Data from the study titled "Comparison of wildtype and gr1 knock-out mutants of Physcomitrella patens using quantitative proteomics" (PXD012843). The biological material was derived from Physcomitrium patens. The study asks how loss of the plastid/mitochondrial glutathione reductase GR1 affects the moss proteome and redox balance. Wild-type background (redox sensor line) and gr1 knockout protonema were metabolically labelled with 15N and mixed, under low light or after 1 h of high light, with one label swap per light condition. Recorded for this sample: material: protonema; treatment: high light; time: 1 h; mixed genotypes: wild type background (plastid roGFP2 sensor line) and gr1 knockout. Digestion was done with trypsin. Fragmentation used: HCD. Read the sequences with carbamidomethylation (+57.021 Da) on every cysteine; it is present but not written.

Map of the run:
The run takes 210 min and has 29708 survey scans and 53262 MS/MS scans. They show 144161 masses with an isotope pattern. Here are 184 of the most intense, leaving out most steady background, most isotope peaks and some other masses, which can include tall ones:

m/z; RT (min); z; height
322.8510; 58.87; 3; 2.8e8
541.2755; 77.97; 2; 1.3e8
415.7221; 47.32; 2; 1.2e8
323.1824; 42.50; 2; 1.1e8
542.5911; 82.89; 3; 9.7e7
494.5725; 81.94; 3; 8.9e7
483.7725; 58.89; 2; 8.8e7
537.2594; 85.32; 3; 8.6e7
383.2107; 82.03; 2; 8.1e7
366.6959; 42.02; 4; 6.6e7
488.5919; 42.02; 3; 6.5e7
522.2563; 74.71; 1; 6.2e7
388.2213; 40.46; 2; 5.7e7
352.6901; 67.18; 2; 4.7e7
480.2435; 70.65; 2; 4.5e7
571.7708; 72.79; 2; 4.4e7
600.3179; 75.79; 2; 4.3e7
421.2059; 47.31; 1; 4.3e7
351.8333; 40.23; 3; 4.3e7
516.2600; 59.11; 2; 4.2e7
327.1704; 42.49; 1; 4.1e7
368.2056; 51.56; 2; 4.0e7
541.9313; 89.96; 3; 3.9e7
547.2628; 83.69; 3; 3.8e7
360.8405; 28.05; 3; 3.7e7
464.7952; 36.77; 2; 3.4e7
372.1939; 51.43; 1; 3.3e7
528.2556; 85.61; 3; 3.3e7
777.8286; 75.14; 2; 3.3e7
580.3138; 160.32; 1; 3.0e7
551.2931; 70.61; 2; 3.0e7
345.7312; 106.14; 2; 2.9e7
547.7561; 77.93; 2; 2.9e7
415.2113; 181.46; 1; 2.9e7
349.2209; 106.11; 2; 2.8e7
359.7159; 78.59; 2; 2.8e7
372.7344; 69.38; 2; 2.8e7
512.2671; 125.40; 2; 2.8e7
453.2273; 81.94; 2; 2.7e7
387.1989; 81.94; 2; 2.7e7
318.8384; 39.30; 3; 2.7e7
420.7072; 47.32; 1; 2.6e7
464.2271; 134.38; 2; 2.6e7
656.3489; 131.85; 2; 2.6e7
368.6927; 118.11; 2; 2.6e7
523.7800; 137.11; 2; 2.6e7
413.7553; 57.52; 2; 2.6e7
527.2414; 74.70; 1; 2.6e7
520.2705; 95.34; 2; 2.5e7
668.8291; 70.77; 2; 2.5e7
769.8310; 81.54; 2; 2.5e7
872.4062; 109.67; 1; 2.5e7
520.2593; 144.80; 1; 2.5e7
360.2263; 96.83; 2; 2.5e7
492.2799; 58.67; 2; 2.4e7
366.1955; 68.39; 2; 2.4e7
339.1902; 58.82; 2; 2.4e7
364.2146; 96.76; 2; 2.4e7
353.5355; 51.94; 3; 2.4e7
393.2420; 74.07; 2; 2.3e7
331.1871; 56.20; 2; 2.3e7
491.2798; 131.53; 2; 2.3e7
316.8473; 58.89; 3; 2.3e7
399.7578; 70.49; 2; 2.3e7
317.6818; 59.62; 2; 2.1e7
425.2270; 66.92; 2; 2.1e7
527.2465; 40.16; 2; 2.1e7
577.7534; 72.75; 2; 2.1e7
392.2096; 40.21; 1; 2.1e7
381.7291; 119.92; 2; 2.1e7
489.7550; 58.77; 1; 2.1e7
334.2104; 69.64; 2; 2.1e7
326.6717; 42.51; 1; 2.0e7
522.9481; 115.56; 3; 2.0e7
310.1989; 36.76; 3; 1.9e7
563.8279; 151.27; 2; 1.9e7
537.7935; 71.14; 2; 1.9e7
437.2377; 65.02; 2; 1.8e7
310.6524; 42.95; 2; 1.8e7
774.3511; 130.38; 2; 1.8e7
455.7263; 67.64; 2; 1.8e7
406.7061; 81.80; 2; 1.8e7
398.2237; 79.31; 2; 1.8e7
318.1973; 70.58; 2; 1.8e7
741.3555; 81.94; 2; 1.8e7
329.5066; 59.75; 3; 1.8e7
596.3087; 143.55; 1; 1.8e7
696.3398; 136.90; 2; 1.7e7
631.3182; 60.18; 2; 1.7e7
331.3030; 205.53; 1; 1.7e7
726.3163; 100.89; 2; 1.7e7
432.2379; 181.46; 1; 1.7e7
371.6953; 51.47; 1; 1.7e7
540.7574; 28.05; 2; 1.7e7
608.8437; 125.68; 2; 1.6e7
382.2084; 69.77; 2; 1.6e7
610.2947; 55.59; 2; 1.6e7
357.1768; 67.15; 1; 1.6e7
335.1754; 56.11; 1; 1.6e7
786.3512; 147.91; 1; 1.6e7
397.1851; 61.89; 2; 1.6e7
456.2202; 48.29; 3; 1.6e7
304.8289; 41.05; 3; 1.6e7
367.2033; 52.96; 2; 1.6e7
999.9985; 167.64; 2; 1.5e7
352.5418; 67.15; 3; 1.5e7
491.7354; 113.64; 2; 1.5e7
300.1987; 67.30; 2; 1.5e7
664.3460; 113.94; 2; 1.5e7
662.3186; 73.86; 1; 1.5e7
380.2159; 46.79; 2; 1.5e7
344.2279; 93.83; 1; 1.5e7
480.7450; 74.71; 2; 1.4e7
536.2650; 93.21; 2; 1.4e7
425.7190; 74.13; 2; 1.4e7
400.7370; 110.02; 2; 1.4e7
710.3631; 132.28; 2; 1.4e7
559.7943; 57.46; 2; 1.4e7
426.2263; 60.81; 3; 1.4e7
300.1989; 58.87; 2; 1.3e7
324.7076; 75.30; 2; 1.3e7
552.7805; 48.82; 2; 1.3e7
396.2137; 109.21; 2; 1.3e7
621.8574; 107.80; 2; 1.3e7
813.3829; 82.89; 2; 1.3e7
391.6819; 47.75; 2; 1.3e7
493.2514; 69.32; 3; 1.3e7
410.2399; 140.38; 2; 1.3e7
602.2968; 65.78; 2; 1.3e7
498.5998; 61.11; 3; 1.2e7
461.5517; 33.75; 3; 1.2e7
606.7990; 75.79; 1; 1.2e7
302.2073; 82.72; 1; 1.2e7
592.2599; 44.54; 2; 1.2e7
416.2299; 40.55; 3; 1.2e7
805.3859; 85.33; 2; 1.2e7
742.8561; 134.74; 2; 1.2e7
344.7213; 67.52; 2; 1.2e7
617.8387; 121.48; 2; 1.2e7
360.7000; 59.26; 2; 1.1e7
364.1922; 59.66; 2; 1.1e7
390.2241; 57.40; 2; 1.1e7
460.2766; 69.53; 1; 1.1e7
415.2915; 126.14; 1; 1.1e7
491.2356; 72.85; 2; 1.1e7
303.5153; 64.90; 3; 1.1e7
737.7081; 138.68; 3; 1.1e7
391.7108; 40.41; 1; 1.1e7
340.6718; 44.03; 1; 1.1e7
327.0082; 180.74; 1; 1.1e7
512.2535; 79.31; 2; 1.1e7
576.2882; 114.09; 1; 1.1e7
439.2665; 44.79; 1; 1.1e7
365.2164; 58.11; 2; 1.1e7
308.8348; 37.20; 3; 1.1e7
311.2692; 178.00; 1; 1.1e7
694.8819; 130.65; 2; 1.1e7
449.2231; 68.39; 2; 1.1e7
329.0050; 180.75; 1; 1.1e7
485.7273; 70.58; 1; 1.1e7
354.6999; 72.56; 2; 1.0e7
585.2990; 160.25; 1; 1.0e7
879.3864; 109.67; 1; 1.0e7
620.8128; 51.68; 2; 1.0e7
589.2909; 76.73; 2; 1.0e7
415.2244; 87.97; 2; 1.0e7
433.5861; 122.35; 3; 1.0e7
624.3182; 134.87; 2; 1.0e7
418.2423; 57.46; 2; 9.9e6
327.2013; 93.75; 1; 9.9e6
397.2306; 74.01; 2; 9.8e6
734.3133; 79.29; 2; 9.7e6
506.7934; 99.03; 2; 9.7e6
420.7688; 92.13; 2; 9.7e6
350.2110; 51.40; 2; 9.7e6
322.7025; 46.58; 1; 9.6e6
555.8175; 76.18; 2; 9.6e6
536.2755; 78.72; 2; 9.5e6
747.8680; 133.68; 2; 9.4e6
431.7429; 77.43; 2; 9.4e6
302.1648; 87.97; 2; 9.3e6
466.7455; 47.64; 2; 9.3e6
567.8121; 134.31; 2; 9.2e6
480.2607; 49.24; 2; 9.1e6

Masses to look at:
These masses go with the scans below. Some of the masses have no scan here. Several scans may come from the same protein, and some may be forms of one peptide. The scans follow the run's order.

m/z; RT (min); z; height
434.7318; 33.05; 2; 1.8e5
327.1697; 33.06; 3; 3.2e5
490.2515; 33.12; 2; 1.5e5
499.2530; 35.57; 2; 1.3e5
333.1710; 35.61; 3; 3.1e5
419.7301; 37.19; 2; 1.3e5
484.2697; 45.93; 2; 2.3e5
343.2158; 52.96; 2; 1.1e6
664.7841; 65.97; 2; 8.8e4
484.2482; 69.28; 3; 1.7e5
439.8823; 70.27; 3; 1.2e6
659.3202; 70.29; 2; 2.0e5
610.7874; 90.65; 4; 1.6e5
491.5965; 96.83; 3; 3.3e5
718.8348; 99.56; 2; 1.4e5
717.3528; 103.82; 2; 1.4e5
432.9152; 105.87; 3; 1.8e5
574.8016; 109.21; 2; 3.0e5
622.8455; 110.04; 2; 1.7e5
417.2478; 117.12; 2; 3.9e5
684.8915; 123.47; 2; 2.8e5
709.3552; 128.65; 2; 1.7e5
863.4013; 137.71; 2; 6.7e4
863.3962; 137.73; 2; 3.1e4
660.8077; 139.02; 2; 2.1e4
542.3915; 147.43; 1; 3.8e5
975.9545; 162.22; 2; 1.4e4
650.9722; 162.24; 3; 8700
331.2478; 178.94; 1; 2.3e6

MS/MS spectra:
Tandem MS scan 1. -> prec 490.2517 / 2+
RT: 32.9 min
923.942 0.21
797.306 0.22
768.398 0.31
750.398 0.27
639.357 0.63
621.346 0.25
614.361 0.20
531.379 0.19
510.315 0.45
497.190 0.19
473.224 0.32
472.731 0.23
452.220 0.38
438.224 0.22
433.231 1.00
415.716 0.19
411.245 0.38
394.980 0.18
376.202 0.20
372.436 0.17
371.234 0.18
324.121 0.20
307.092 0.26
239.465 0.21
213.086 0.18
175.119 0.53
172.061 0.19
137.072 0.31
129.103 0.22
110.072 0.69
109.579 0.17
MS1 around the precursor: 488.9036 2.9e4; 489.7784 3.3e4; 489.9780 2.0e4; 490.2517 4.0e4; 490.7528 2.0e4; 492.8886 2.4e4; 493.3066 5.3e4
Best match: NPEEVVHR
Estimated confidence: high
Source protein: CCT-theta (LOC112292691, A9U1I5)
Matched peaks: 175.119 y1 | 411.245 y3 | 510.315 y4 | 639.357 y5 | 768.398 y6 | 433.231 y7^2+ | 621.346 y5-H2O | 324.121 b3-NH3 | 110.072 imm H

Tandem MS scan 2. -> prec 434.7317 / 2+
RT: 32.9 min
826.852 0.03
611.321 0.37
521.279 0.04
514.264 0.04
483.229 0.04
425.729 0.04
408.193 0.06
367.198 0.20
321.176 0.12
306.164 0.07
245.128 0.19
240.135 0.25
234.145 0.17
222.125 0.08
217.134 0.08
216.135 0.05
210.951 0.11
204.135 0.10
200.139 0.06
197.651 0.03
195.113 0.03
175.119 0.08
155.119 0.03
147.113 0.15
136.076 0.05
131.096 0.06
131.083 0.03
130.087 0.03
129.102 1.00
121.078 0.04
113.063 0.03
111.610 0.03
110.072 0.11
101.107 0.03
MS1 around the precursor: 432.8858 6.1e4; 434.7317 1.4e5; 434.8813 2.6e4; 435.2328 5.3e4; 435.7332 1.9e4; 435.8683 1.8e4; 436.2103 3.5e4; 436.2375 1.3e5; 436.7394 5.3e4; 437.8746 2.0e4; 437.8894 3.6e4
Best match: EKPFYGK
Estimated confidence: fairly high
Source protein: Nucleoside diphosphate kinase (PHYPA_017259, A0A2K1JLK6)
Matched peaks: 147.113 y1 | 204.135 y2 | 367.198 y3 | 514.264 y4 | 611.321 y5 | 306.164 y5^2+ | 129.102 y1-H2O | 130.087 y1-NH3 | 240.135 b2-H2O | 425.729 parent-H2O^2+ | 408.193 int. PFY | 101.107 imm K | 136.076 imm Y

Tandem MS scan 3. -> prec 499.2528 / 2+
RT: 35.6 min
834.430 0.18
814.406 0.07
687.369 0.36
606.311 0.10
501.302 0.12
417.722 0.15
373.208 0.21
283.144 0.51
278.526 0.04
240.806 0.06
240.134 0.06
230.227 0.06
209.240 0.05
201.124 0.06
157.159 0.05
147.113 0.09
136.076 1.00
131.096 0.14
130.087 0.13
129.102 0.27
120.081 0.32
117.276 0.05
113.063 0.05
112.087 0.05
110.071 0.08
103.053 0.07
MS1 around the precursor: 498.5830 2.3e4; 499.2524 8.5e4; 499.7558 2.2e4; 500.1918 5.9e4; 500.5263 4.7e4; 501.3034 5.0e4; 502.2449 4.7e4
Best match: YFGEKPEK
Estimated confidence: high
Source protein: Uncharacterized protein (LOC112291540, A9TKY9)
Matched peaks: 147.113 y1 | 373.208 y3 | 501.302 y4 | 687.369 y6 | 834.430 y7 | 417.722 y7^2+ | 129.102 y1-H2O | 130.087 y1-NH3 | 283.144 a2 | 120.081 imm F | 136.076 imm Y

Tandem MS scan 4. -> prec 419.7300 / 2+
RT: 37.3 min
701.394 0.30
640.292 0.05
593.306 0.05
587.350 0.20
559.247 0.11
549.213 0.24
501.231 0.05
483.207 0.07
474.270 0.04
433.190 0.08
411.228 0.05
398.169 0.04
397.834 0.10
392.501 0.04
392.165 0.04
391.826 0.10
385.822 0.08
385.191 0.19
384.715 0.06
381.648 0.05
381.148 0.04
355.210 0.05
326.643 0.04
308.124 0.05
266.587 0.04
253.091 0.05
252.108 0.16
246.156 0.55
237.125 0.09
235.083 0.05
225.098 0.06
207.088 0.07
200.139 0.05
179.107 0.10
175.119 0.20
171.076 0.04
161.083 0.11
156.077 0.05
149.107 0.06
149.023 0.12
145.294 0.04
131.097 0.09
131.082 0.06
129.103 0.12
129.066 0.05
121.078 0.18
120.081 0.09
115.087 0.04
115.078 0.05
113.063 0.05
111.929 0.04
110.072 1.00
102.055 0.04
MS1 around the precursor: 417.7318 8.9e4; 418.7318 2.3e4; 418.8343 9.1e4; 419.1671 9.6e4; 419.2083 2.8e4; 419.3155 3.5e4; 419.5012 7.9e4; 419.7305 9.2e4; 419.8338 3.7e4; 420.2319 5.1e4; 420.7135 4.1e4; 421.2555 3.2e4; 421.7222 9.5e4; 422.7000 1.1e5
Best match: HNIIDAR
Estimated confidence: high
Source protein: Prostaglandin E synthase 2 (LOC112274648, A0A2K1INH1)
Matched peaks: 175.119 y1 | 246.156 y2 | 474.270 y4 | 587.350 y5 | 701.394 y6 | 252.108 b2 | 593.306 b5 | 235.083 b2-NH3 | 110.072 imm H

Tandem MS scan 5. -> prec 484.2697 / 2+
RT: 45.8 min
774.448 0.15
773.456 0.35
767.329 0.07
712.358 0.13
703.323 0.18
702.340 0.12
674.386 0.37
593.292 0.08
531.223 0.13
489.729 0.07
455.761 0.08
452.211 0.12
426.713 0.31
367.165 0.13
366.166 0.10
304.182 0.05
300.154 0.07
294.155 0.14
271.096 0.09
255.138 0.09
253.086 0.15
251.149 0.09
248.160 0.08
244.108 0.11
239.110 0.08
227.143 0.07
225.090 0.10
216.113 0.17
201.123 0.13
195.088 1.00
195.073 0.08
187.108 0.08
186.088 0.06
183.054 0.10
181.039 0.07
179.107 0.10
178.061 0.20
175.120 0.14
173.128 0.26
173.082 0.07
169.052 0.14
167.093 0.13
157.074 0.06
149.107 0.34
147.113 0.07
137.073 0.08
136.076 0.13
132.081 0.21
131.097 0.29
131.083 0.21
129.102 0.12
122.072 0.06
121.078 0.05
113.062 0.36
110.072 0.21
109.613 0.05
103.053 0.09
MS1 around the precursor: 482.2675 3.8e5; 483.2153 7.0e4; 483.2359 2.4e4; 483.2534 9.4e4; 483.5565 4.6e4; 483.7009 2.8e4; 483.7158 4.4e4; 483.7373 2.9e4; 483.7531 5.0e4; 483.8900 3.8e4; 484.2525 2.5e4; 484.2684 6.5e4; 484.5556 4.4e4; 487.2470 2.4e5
Best match: GHVGEIISR
Estimated confidence: high
Source protein: Nucleoside diphosphate kinase (PHYPA_017259, A0A2K1JLK6)
Matched peaks: 175.120 y1 | 674.386 y6 | 773.456 y7 | 455.761 y8^2+ | 195.088 b2 | 294.155 b3 | 167.093 a2 | 300.154 int. GEI | 110.072 imm H

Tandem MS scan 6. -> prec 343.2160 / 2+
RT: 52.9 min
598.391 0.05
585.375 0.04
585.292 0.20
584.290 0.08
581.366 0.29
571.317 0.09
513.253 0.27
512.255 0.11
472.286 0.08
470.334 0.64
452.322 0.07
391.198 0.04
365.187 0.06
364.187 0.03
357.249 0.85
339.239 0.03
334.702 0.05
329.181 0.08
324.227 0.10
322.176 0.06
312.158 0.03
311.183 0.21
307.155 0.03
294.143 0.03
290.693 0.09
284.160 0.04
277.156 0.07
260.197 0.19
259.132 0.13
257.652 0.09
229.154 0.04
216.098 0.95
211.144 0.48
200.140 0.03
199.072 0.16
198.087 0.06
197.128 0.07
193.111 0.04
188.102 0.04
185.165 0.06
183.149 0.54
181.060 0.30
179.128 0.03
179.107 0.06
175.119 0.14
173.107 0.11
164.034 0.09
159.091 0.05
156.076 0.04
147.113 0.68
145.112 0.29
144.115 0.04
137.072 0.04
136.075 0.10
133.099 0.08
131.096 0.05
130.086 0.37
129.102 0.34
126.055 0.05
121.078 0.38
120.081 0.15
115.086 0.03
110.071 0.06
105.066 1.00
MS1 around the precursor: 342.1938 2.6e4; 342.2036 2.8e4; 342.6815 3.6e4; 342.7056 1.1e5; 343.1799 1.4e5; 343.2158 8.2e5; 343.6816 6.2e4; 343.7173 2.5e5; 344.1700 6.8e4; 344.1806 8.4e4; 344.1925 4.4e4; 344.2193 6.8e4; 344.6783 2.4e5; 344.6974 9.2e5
Best match: SAGIPLK
Estimated confidence: high
Source protein: Uncharacterized protein (LOC112294301, A0A7I4D6G5)
Matched peaks: 147.113 y1 | 260.197 y2 | 357.249 y3 | 470.334 y4 | 598.391 y6 | 216.098 b3 | 329.181 b4 | 129.102 y1-H2O | 130.086 y1-NH3 | 339.239 y3-H2O | 452.322 y4-H2O | 581.366 y6-NH3 | 198.087 b3-H2O | 188.102 a3 | 334.702 parent-NH3^2+ | 324.227 int. IPL

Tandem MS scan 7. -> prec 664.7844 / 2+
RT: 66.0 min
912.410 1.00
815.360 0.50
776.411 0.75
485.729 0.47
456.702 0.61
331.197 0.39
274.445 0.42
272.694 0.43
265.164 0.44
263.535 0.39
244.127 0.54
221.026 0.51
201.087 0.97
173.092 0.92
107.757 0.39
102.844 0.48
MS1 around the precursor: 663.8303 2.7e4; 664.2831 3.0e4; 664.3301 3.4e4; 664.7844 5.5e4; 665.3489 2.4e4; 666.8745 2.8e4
Best match: AETDPSSAGHDEL
Estimated confidence: fairly high
Source protein: Uncharacterized protein (LOC112291871, A0A2K1JID4)
Matched peaks: 815.360 y8 | 912.410 y9 | 456.702 y9^2+ | 201.087 b2 | 173.092 a2

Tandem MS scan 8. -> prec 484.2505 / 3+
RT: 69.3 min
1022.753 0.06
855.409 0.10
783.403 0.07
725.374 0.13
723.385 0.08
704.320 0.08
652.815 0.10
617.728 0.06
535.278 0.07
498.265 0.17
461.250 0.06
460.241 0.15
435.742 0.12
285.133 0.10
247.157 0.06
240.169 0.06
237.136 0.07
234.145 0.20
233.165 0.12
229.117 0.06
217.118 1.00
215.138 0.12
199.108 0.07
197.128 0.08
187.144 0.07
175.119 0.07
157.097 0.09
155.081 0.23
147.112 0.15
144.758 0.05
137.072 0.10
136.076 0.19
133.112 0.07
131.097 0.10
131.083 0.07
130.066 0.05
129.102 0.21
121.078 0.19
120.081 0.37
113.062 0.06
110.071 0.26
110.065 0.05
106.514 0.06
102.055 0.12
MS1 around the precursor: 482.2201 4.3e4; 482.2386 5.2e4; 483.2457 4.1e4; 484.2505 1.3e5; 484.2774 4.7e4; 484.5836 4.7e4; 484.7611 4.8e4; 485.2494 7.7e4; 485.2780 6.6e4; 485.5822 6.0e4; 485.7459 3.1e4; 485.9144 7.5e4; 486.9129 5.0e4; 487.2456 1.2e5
Best match: LFHHVLEDPESK
Estimated confidence: medium
Source protein: Uncharacterized protein (LOC112285816, A0A7I4EES6), if the peptide is right
Matched peaks: 147.112 y1 | 234.145 y2 | 460.241 y4 | 535.278 b4 | 652.815 b11^2+ | 129.102 y1-H2O | 217.118 y2-NH3 | 233.165 a2 | 237.136 int. HV | 285.133 int. FH | 102.055 imm E | 110.071 imm H | 120.081 imm F

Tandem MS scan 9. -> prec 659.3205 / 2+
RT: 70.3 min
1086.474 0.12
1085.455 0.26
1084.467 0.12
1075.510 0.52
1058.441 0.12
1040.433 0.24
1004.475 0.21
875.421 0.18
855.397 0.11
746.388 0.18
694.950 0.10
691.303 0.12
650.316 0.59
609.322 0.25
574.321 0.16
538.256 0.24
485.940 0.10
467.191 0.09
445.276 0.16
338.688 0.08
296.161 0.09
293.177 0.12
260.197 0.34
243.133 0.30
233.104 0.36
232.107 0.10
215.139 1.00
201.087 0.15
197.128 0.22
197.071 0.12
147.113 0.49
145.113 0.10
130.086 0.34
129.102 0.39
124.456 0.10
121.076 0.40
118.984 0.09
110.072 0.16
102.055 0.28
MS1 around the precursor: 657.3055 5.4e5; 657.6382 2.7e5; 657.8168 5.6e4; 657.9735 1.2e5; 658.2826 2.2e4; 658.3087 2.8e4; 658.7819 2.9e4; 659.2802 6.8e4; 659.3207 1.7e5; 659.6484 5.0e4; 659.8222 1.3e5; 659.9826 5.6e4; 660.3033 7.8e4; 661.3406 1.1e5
Best match: ELAEEHYGELK
Estimated confidence: high
Source protein: Nucleoside diphosphate kinase (PHYPA_017259, A0A2K1JLK6)
Matched peaks: 147.113 y1 | 260.197 y2 | 609.322 y5 | 746.388 y6 | 875.421 y7 | 1004.475 y8 | 1075.510 y9 | 538.256 y9^2+ | 243.133 b2 | 1058.441 b9 | 129.102 y1-H2O | 130.086 y1-NH3 | 296.161 b3-H2O | 691.303 b6-H2O | 1040.433 b9-H2O | 102.055 a1 | 215.139 a2 | 650.316 parent-H2O^2+ | 201.087 int. AE | 467.191 int. AEEH | 110.072 imm H

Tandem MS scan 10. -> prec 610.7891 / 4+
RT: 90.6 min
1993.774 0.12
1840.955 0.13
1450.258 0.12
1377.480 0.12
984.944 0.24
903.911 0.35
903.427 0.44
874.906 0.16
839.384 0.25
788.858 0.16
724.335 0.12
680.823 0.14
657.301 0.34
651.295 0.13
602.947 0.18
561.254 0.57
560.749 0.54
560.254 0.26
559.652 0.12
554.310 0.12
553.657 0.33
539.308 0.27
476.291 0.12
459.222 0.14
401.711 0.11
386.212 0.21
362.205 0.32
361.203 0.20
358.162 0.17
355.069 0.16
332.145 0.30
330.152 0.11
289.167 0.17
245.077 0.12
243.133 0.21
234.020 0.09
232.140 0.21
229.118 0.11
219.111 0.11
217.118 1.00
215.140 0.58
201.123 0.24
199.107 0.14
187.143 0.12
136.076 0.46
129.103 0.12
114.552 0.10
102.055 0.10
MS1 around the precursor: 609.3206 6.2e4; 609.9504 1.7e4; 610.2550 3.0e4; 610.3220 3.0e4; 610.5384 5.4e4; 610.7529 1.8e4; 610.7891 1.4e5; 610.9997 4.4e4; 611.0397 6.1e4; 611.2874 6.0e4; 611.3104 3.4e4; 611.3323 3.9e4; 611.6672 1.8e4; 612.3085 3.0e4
Best match: LEDLYGATESGKEEDRVDAEGR selected as M+1
Estimated confidence: high
Source protein: Uncharacterized protein (LOC112291540, A9TKY9)
Matched peaks: 232.140 y2 | 401.711 y7^2+ | 459.222 y8^2+ | 680.823 y12^2+ | 724.335 y13^2+ | 788.858 y14^2+ | 839.384 y15^2+ | 874.906 y16^2+ | 903.427 y17^2+ | 984.944 y18^2+ | 243.133 b2 | 358.162 b3 | 215.140 a2 | 102.055 imm E | 136.076 imm Y

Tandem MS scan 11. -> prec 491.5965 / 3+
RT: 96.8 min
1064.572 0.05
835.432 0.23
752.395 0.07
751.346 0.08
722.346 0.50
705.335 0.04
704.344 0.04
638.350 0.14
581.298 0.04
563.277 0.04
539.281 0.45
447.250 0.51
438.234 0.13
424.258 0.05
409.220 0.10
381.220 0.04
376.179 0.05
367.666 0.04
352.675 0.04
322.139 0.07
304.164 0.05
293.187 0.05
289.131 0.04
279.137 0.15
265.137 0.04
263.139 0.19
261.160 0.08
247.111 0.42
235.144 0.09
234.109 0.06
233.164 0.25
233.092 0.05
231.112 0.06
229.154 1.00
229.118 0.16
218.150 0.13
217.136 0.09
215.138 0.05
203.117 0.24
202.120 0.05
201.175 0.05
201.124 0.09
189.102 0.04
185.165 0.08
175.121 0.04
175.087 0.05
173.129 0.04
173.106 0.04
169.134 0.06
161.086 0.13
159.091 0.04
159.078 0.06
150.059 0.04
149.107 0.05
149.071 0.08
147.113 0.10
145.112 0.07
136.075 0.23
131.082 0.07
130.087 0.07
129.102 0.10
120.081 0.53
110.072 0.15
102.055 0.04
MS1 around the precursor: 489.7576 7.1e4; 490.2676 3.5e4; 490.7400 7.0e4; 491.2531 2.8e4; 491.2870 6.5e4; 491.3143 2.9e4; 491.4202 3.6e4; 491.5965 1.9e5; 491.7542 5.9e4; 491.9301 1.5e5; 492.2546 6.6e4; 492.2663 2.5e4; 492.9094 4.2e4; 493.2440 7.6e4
Best match: TGLHPSEIVTGYAK
Estimated confidence: high
Source protein: CCT-theta (LOC112292691, A9U1I5)
Matched peaks: 147.113 y1 | 218.150 y2 | 381.220 y3 | 438.234 y4 | 539.281 y5 | 638.350 y6 | 1064.572 y10 | 159.078 b2 | 409.220 b4 | 722.346 b7 | 835.432 b8 | 129.102 y1-H2O | 130.087 y1-NH3 | 201.124 y2-NH3 | 704.344 b7-H2O | 352.675 b7-H2O^2+ | 131.082 a2 | 322.139 int. TGY | 102.055 imm E | 110.072 imm H | 136.075 imm Y

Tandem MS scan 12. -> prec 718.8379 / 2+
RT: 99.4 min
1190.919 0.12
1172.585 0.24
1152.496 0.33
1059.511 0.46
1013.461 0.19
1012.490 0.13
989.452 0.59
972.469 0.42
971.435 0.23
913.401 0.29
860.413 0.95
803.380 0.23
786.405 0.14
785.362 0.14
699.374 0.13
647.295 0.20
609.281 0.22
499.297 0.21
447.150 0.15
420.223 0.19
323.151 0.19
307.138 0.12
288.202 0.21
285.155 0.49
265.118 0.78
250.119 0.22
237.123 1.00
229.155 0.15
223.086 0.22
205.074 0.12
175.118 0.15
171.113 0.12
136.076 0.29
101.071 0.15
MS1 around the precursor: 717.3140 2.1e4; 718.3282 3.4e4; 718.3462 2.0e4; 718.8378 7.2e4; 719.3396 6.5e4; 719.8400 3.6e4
Best match: LGNYEGGVDDEIR
Estimated confidence: high
Source protein: Rubisco LSMT substrate-binding domain-containing protein (LOC112275359, A0A7I4CBQ3)
Matched peaks: 175.118 y1 | 288.202 y2 | 647.295 y5 | 803.380 y7 | 860.413 y8 | 989.452 y9 | 171.113 b2 | 285.155 b3 | 971.435 y9-H2O | 136.076 imm Y
Probably co-isolated: TYLSGESAEGPIGR (2+, m/z 718.86): 265.118 b2 | 499.297 y5 | 699.374 y7 | 786.405 y8 | 972.469 y10 | 1059.511 y11 | 1172.585 y12

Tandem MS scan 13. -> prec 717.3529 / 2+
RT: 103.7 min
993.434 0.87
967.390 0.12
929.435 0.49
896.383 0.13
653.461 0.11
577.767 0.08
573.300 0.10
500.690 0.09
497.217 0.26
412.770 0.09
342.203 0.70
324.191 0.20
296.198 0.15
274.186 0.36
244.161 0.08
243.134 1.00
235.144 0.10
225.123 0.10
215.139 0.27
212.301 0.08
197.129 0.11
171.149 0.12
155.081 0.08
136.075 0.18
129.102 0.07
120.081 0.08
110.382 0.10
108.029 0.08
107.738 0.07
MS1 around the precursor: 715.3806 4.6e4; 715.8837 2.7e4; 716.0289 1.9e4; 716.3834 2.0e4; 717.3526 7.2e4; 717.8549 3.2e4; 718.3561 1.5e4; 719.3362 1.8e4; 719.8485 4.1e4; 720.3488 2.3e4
Best match: ELVVPGSDTM[+15.9949]DVR
Estimated confidence: fairly high
Source protein: CCT-theta (LOC112292691, A9U1I5)
Matched peaks: 274.186 y2 | 896.383 y8 | 993.434 y9 | 497.217 y9^2+ | 243.134 b2 | 342.203 b3 | 573.300 y5-CH4SO | 929.435 y9-CH4SO | 225.123 b2-H2O | 324.191 b3-H2O | 215.139 a2 | 155.081 int. PG | 197.129 int. VP | 296.198 int. VVP

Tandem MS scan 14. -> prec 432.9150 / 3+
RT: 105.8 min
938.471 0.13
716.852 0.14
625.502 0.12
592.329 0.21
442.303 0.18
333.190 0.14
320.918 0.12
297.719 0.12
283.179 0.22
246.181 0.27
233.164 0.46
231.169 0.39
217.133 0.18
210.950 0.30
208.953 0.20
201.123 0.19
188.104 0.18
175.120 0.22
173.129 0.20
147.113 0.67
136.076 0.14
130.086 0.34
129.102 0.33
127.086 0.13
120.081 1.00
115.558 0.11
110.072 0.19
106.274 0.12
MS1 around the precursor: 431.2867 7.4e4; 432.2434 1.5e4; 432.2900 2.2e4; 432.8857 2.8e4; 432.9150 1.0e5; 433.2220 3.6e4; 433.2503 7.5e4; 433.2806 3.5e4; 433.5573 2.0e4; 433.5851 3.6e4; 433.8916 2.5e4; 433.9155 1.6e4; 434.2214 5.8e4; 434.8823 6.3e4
Best match: LFNEHTLPVVK
Estimated confidence: fairly high
Source protein: adenylate kinase (LOC112290148, A0A2K1L6U0)
Matched peaks: 147.113 y1 | 246.181 y2 | 173.129 y3^2+ | 442.303 y4 | 592.329 y10^2+ | 129.102 y1-H2O | 130.086 y1-NH3 | 233.164 a2 | 110.072 imm H | 120.081 imm F

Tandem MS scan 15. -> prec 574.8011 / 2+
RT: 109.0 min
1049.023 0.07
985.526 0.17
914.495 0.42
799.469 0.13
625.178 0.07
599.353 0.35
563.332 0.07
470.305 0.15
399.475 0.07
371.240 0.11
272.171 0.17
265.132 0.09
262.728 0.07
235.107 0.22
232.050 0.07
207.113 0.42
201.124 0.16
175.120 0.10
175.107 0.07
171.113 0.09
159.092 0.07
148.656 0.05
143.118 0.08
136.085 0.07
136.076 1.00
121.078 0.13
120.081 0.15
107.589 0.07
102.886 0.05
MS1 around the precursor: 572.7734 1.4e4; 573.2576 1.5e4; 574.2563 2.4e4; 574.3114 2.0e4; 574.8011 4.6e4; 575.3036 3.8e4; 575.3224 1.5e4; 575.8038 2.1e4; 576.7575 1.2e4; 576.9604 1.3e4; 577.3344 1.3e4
Best match: YADSLEVVPR
Estimated confidence: high
Source protein: CCT-theta (LOC112292691, A9U1I5)
Matched peaks: 175.120 y1 | 272.171 y2 | 371.240 y3 | 470.305 y4 | 599.353 y5 | 799.469 y7 | 914.495 y8 | 985.526 y9 | 235.107 b2 | 207.113 a2 | 201.124 int. SL | 136.076 imm Y

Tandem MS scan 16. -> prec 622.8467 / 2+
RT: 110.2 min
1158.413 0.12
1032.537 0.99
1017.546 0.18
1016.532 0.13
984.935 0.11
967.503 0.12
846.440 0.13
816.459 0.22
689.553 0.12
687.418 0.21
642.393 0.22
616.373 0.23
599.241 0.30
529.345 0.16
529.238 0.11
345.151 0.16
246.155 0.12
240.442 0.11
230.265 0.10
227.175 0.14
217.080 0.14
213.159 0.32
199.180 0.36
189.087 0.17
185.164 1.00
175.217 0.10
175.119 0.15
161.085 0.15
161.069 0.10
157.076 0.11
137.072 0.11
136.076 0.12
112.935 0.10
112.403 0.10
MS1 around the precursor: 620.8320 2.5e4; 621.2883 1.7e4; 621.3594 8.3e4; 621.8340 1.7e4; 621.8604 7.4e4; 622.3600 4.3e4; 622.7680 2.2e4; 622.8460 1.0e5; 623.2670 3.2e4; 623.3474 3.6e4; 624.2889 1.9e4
Best match: LVSEEASGILAR
Estimated confidence: high
Source protein: Uncharacterized protein (LOC112291871, A0A2K1JID4)
Matched peaks: 175.119 y1 | 246.155 y2 | 529.345 y5 | 616.373 y6 | 687.418 y7 | 816.459 y8 | 1032.537 y10 | 213.159 b2 | 185.164 a2 | 189.087 int. SE-CO | 199.180 int. IL-CO | 217.080 int. SE | 227.175 int. IL

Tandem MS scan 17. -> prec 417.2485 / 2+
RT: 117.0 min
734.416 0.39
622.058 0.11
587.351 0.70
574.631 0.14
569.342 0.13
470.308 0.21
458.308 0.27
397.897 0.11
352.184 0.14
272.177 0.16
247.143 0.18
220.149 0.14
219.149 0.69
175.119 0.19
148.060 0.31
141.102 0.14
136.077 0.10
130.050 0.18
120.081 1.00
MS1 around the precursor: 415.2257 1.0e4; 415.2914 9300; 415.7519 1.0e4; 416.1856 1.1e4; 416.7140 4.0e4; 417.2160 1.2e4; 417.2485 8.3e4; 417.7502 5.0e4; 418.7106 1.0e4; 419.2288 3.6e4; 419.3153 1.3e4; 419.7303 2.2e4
Best match: VFEGILR
Estimated confidence: high
Source protein: Eukaryotic translation initiation factor 2 subunit beta (LOC112283288, A9TZG8)
Matched peaks: 175.119 y1 | 458.308 y4 | 587.351 y5 | 734.416 y6 | 247.143 b2 | 569.342 y5-H2O | 219.149 a2 | 120.081 imm F

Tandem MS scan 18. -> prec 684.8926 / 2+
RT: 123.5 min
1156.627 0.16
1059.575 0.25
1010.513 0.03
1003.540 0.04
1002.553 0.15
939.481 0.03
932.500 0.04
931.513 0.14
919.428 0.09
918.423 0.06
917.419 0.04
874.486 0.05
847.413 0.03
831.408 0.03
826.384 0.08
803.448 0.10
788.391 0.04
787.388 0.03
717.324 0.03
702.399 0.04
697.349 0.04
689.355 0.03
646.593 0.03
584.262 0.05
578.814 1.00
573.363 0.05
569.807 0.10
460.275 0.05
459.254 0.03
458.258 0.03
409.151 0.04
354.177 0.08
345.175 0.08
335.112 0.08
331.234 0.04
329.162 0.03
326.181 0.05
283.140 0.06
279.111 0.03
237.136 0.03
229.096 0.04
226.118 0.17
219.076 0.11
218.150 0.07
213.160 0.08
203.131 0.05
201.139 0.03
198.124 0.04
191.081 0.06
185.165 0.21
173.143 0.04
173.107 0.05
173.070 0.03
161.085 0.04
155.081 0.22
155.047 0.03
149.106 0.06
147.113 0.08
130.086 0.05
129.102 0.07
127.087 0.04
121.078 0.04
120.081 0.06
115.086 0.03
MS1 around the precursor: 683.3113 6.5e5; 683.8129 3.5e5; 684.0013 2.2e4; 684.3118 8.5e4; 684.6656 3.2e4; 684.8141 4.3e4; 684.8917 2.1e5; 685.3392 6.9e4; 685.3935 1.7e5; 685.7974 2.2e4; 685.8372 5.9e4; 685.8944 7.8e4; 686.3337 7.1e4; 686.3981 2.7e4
Best match: LVPGAGATEIELAK
Estimated confidence: high
Source protein: CCT-theta (LOC112292691, A9U1I5)
Matched peaks: 147.113 y1 | 218.150 y2 | 331.234 y3 | 460.275 y4 | 573.363 y5 | 702.399 y6 | 803.448 y7 | 874.486 y8 | 931.513 y9 | 1002.553 y10 | 1059.575 y11 | 1156.627 y12 | 578.814 y12^2+ | 213.160 b2 | 129.102 y1-H2O | 130.086 y1-NH3 | 569.807 y12-H2O^2+ | 185.165 a2 | 127.087 int. PG-CO | 155.081 int. PG | 226.118 int. PGA | 283.140 int. PGAG | 354.177 int. PGAGA

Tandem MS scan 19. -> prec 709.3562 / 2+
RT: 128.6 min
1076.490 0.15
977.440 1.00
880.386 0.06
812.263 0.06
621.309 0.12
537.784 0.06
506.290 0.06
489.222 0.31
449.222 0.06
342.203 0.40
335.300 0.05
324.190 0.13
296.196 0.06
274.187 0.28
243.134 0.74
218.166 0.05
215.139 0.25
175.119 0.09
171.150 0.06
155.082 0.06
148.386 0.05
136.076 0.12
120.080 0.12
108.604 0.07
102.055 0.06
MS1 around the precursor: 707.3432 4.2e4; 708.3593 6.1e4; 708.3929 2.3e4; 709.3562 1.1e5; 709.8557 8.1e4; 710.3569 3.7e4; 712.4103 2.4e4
Relative to scan 13, this peptide measures about 15.99 Da lighter. The peaks in common include that scan's b2, b3 and y2. Shifted by that mass, divided by the ion's charge: that scan's y8 to 880.386, y9 to 977.440, y9^2+ to 489.222.
Best match: ELVVPGSDTMDVR
Estimated confidence: high
Source protein: CCT-theta (LOC112292691, A9U1I5)
Matched peaks: 175.119 y1 | 274.187 y2 | 621.309 y5 | 880.386 y8 | 977.440 y9 | 489.222 y9^2+ | 243.134 b2 | 342.203 b3 | 324.190 b3-H2O | 102.055 a1 | 215.139 a2 | 155.082 int. PG | 296.196 int. VVP

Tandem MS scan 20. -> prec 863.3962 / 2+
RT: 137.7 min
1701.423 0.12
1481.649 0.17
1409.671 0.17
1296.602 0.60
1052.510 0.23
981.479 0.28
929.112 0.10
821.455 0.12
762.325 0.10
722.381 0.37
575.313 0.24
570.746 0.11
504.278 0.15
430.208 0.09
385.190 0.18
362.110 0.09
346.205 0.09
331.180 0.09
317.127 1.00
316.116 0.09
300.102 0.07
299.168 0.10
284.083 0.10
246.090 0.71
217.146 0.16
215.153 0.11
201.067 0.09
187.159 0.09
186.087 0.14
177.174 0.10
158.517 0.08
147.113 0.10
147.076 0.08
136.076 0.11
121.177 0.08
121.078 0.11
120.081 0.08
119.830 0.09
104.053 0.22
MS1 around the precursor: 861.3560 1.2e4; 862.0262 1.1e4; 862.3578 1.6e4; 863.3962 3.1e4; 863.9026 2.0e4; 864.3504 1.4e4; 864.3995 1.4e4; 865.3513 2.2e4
Best match: MNAIDEACVFAGTAQK
Estimated confidence: fairly high
Source protein: X8 domain-containing protein (LOC112272767, A0A2K1IY61)
Matched peaks: 147.113 y1 | 346.205 y3 | 504.278 y5 | 575.313 y6 | 722.381 y7 | 821.455 y8 | 981.479 y9 | 1052.510 y10 | 1296.602 y12 | 1409.671 y13 | 246.090 b2 | 317.127 b3 | 430.208 b4 | 300.102 b3-NH3 | 186.087 int. NA | 299.168 int. NAI | 104.053 imm M | 120.081 imm F

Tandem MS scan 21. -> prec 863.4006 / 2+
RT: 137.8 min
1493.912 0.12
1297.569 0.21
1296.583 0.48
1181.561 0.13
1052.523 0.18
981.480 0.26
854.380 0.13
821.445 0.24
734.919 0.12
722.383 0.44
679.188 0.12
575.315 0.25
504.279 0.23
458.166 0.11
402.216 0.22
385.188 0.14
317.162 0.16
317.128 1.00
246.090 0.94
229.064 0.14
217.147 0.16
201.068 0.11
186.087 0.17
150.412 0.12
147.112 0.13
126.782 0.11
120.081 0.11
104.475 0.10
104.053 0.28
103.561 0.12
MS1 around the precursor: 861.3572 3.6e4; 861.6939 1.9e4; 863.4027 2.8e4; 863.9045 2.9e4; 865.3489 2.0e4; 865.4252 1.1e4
Same precursor as scan 20 and at about the same time. The peaks in common include scan 20's y1, y5, y6, y7, y8, y9, y10 and y12.
Best match: MNAIDEACVFAGTAQK
Estimated confidence: high
Source protein: X8 domain-containing protein (LOC112272767, A0A2K1IY61)
Matched peaks: 147.112 y1 | 504.279 y5 | 575.315 y6 | 722.383 y7 | 821.445 y8 | 981.480 y9 | 1052.523 y10 | 1181.561 y11 | 1296.583 y12 | 246.090 b2 | 317.128 b3 | 229.064 b2-NH3 | 186.087 int. NA | 104.053 imm M | 120.081 imm F

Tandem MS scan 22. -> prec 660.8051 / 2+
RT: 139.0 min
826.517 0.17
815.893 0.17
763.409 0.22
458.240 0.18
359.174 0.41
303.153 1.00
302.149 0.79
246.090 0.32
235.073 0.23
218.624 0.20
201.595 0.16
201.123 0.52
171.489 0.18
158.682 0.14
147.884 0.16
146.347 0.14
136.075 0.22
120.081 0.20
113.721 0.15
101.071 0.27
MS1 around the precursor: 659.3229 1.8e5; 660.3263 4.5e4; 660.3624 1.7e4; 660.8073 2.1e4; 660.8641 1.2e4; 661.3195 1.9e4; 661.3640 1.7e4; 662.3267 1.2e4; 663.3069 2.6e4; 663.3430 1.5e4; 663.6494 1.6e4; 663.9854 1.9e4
Best match: not identified

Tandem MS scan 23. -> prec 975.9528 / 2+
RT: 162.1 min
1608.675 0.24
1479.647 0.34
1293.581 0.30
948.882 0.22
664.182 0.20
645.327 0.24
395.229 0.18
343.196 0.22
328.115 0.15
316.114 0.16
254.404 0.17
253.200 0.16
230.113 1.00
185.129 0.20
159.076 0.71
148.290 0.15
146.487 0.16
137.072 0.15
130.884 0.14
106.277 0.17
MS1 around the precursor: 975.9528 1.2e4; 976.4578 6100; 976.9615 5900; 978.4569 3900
Best match: SAALEGEYEDLQSYFTK
Estimated confidence: fairly high
Source protein: Rubisco LSMT substrate-binding domain-containing protein (LOC112275359, A0A7I4CBQ3)
Matched peaks: 395.229 y3 | 645.327 y5 | 1293.581 y10 | 1479.647 y12 | 1608.675 y13 | 159.076 b2 | 230.113 b3 | 343.196 b4 | 185.129 int. AL | 316.114 int. EGE

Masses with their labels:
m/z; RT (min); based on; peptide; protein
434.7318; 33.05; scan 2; EKPFYGK; Nucleoside diphosphate kinase (A0A2K1JLK6)
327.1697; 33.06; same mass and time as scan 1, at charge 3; NPEEVVHR; CCT-theta (A9U1I5)
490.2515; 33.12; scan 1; NPEEVVHR; CCT-theta (A9U1I5)
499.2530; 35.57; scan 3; YFGEKPEK; Uncharacterized protein (A9TKY9)
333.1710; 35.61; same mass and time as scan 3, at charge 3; YFGEKPEK; Uncharacterized protein (A9TKY9)
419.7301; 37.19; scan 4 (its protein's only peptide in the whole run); HNIIDAR; Prostaglandin E synthase 2 (A0A2K1INH1) (rests on one peptide)
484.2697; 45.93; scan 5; GHVGEIISR; Nucleoside diphosphate kinase (A0A2K1JLK6)
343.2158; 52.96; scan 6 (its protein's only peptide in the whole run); SAGIPLK; Uncharacterized protein (A0A7I4D6G5) (rests on one peptide)
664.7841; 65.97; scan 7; AETDPSSAGHDEL; Uncharacterized protein (A0A2K1JID4)
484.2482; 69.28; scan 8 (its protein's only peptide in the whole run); LFHHVLEDPESK (uncertain); Uncharacterized protein (A0A7I4EES6), if the peptide is right (rests on one peptide)
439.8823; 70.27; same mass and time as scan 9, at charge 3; ELAEEHYGELK; Nucleoside diphosphate kinase (A0A2K1JLK6)
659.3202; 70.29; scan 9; ELAEEHYGELK; Nucleoside diphosphate kinase (A0A2K1JLK6)
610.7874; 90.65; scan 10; LEDLYGATESGKEEDRVDAEGR selected as M+1; Uncharacterized protein (A9TKY9)
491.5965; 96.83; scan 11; TGLHPSEIVTGYAK; CCT-theta (A9U1I5)
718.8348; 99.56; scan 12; LGNYEGGVDDEIR; Rubisco LSMT substrate-binding domain-containing protein (A0A7I4CBQ3)
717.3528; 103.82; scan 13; ELVVPGSDTM[+15.9949]DVR; CCT-theta (A9U1I5)
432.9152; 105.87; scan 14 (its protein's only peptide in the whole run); LFNEHTLPVVK; adenylate kinase (A0A2K1L6U0) (rests on one peptide)
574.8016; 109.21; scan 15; YADSLEVVPR; CCT-theta (A9U1I5)
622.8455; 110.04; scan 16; LVSEEASGILAR; Uncharacterized protein (A0A2K1JID4)
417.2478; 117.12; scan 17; VFEGILR; Eukaryotic translation initiation factor 2 subunit beta (A9TZG8)
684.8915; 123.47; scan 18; LVPGAGATEIELAK; CCT-theta (A9U1I5)
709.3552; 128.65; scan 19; ELVVPGSDTMDVR; CCT-theta (A9U1I5)
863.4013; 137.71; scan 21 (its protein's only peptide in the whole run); MNAIDEACVFAGTAQK; X8 domain-containing protein (A0A2K1IY61) (rests on one peptide)
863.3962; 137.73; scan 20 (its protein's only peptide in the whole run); MNAIDEACVFAGTAQK; X8 domain-containing protein (A0A2K1IY61) (rests on one peptide)
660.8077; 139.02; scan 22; not assigned; -
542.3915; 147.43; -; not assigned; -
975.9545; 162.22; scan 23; SAALEGEYEDLQSYFTK; Rubisco LSMT substrate-binding domain-containing protein (A0A7I4CBQ3)
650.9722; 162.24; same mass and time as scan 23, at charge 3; SAALEGEYEDLQSYFTK; Rubisco LSMT substrate-binding domain-containing protein (A0A7I4CBQ3)
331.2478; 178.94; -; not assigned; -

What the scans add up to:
- Scans 1, 11, 13, 15, 18 and 19: 5 peptides of CCT-theta (LOC112292691, A9U1I5). These scans cover residues 122-135, 147-167, 413-426 and 446-455 of its 548 residues.
- Scans 2, 5 and 9: 3 peptides of Nucleoside diphosphate kinase (PHYPA_017259, A0A2K1JLK6). These scans cover residues 90-98 and 117-134 of its 223 residues.
- Scans 3 and 10: 2 peptides of Uncharacterized protein (LOC112291540, A9TKY9). These scans cover residues 336-343 and 653-674 of its 860 residues.
- Scans 7 and 16: 2 peptides of Uncharacterized protein (LOC112291871, A0A2K1JID4). These scans cover residues 77-88 and 768-780 of its 780 residues.
- Scans 12 and 23: 2 peptides of Rubisco LSMT substrate-binding domain-containing protein (LOC112275359, A0A7I4CBQ3). These scans cover residues 211-227 and 433-445 of its 525 residues.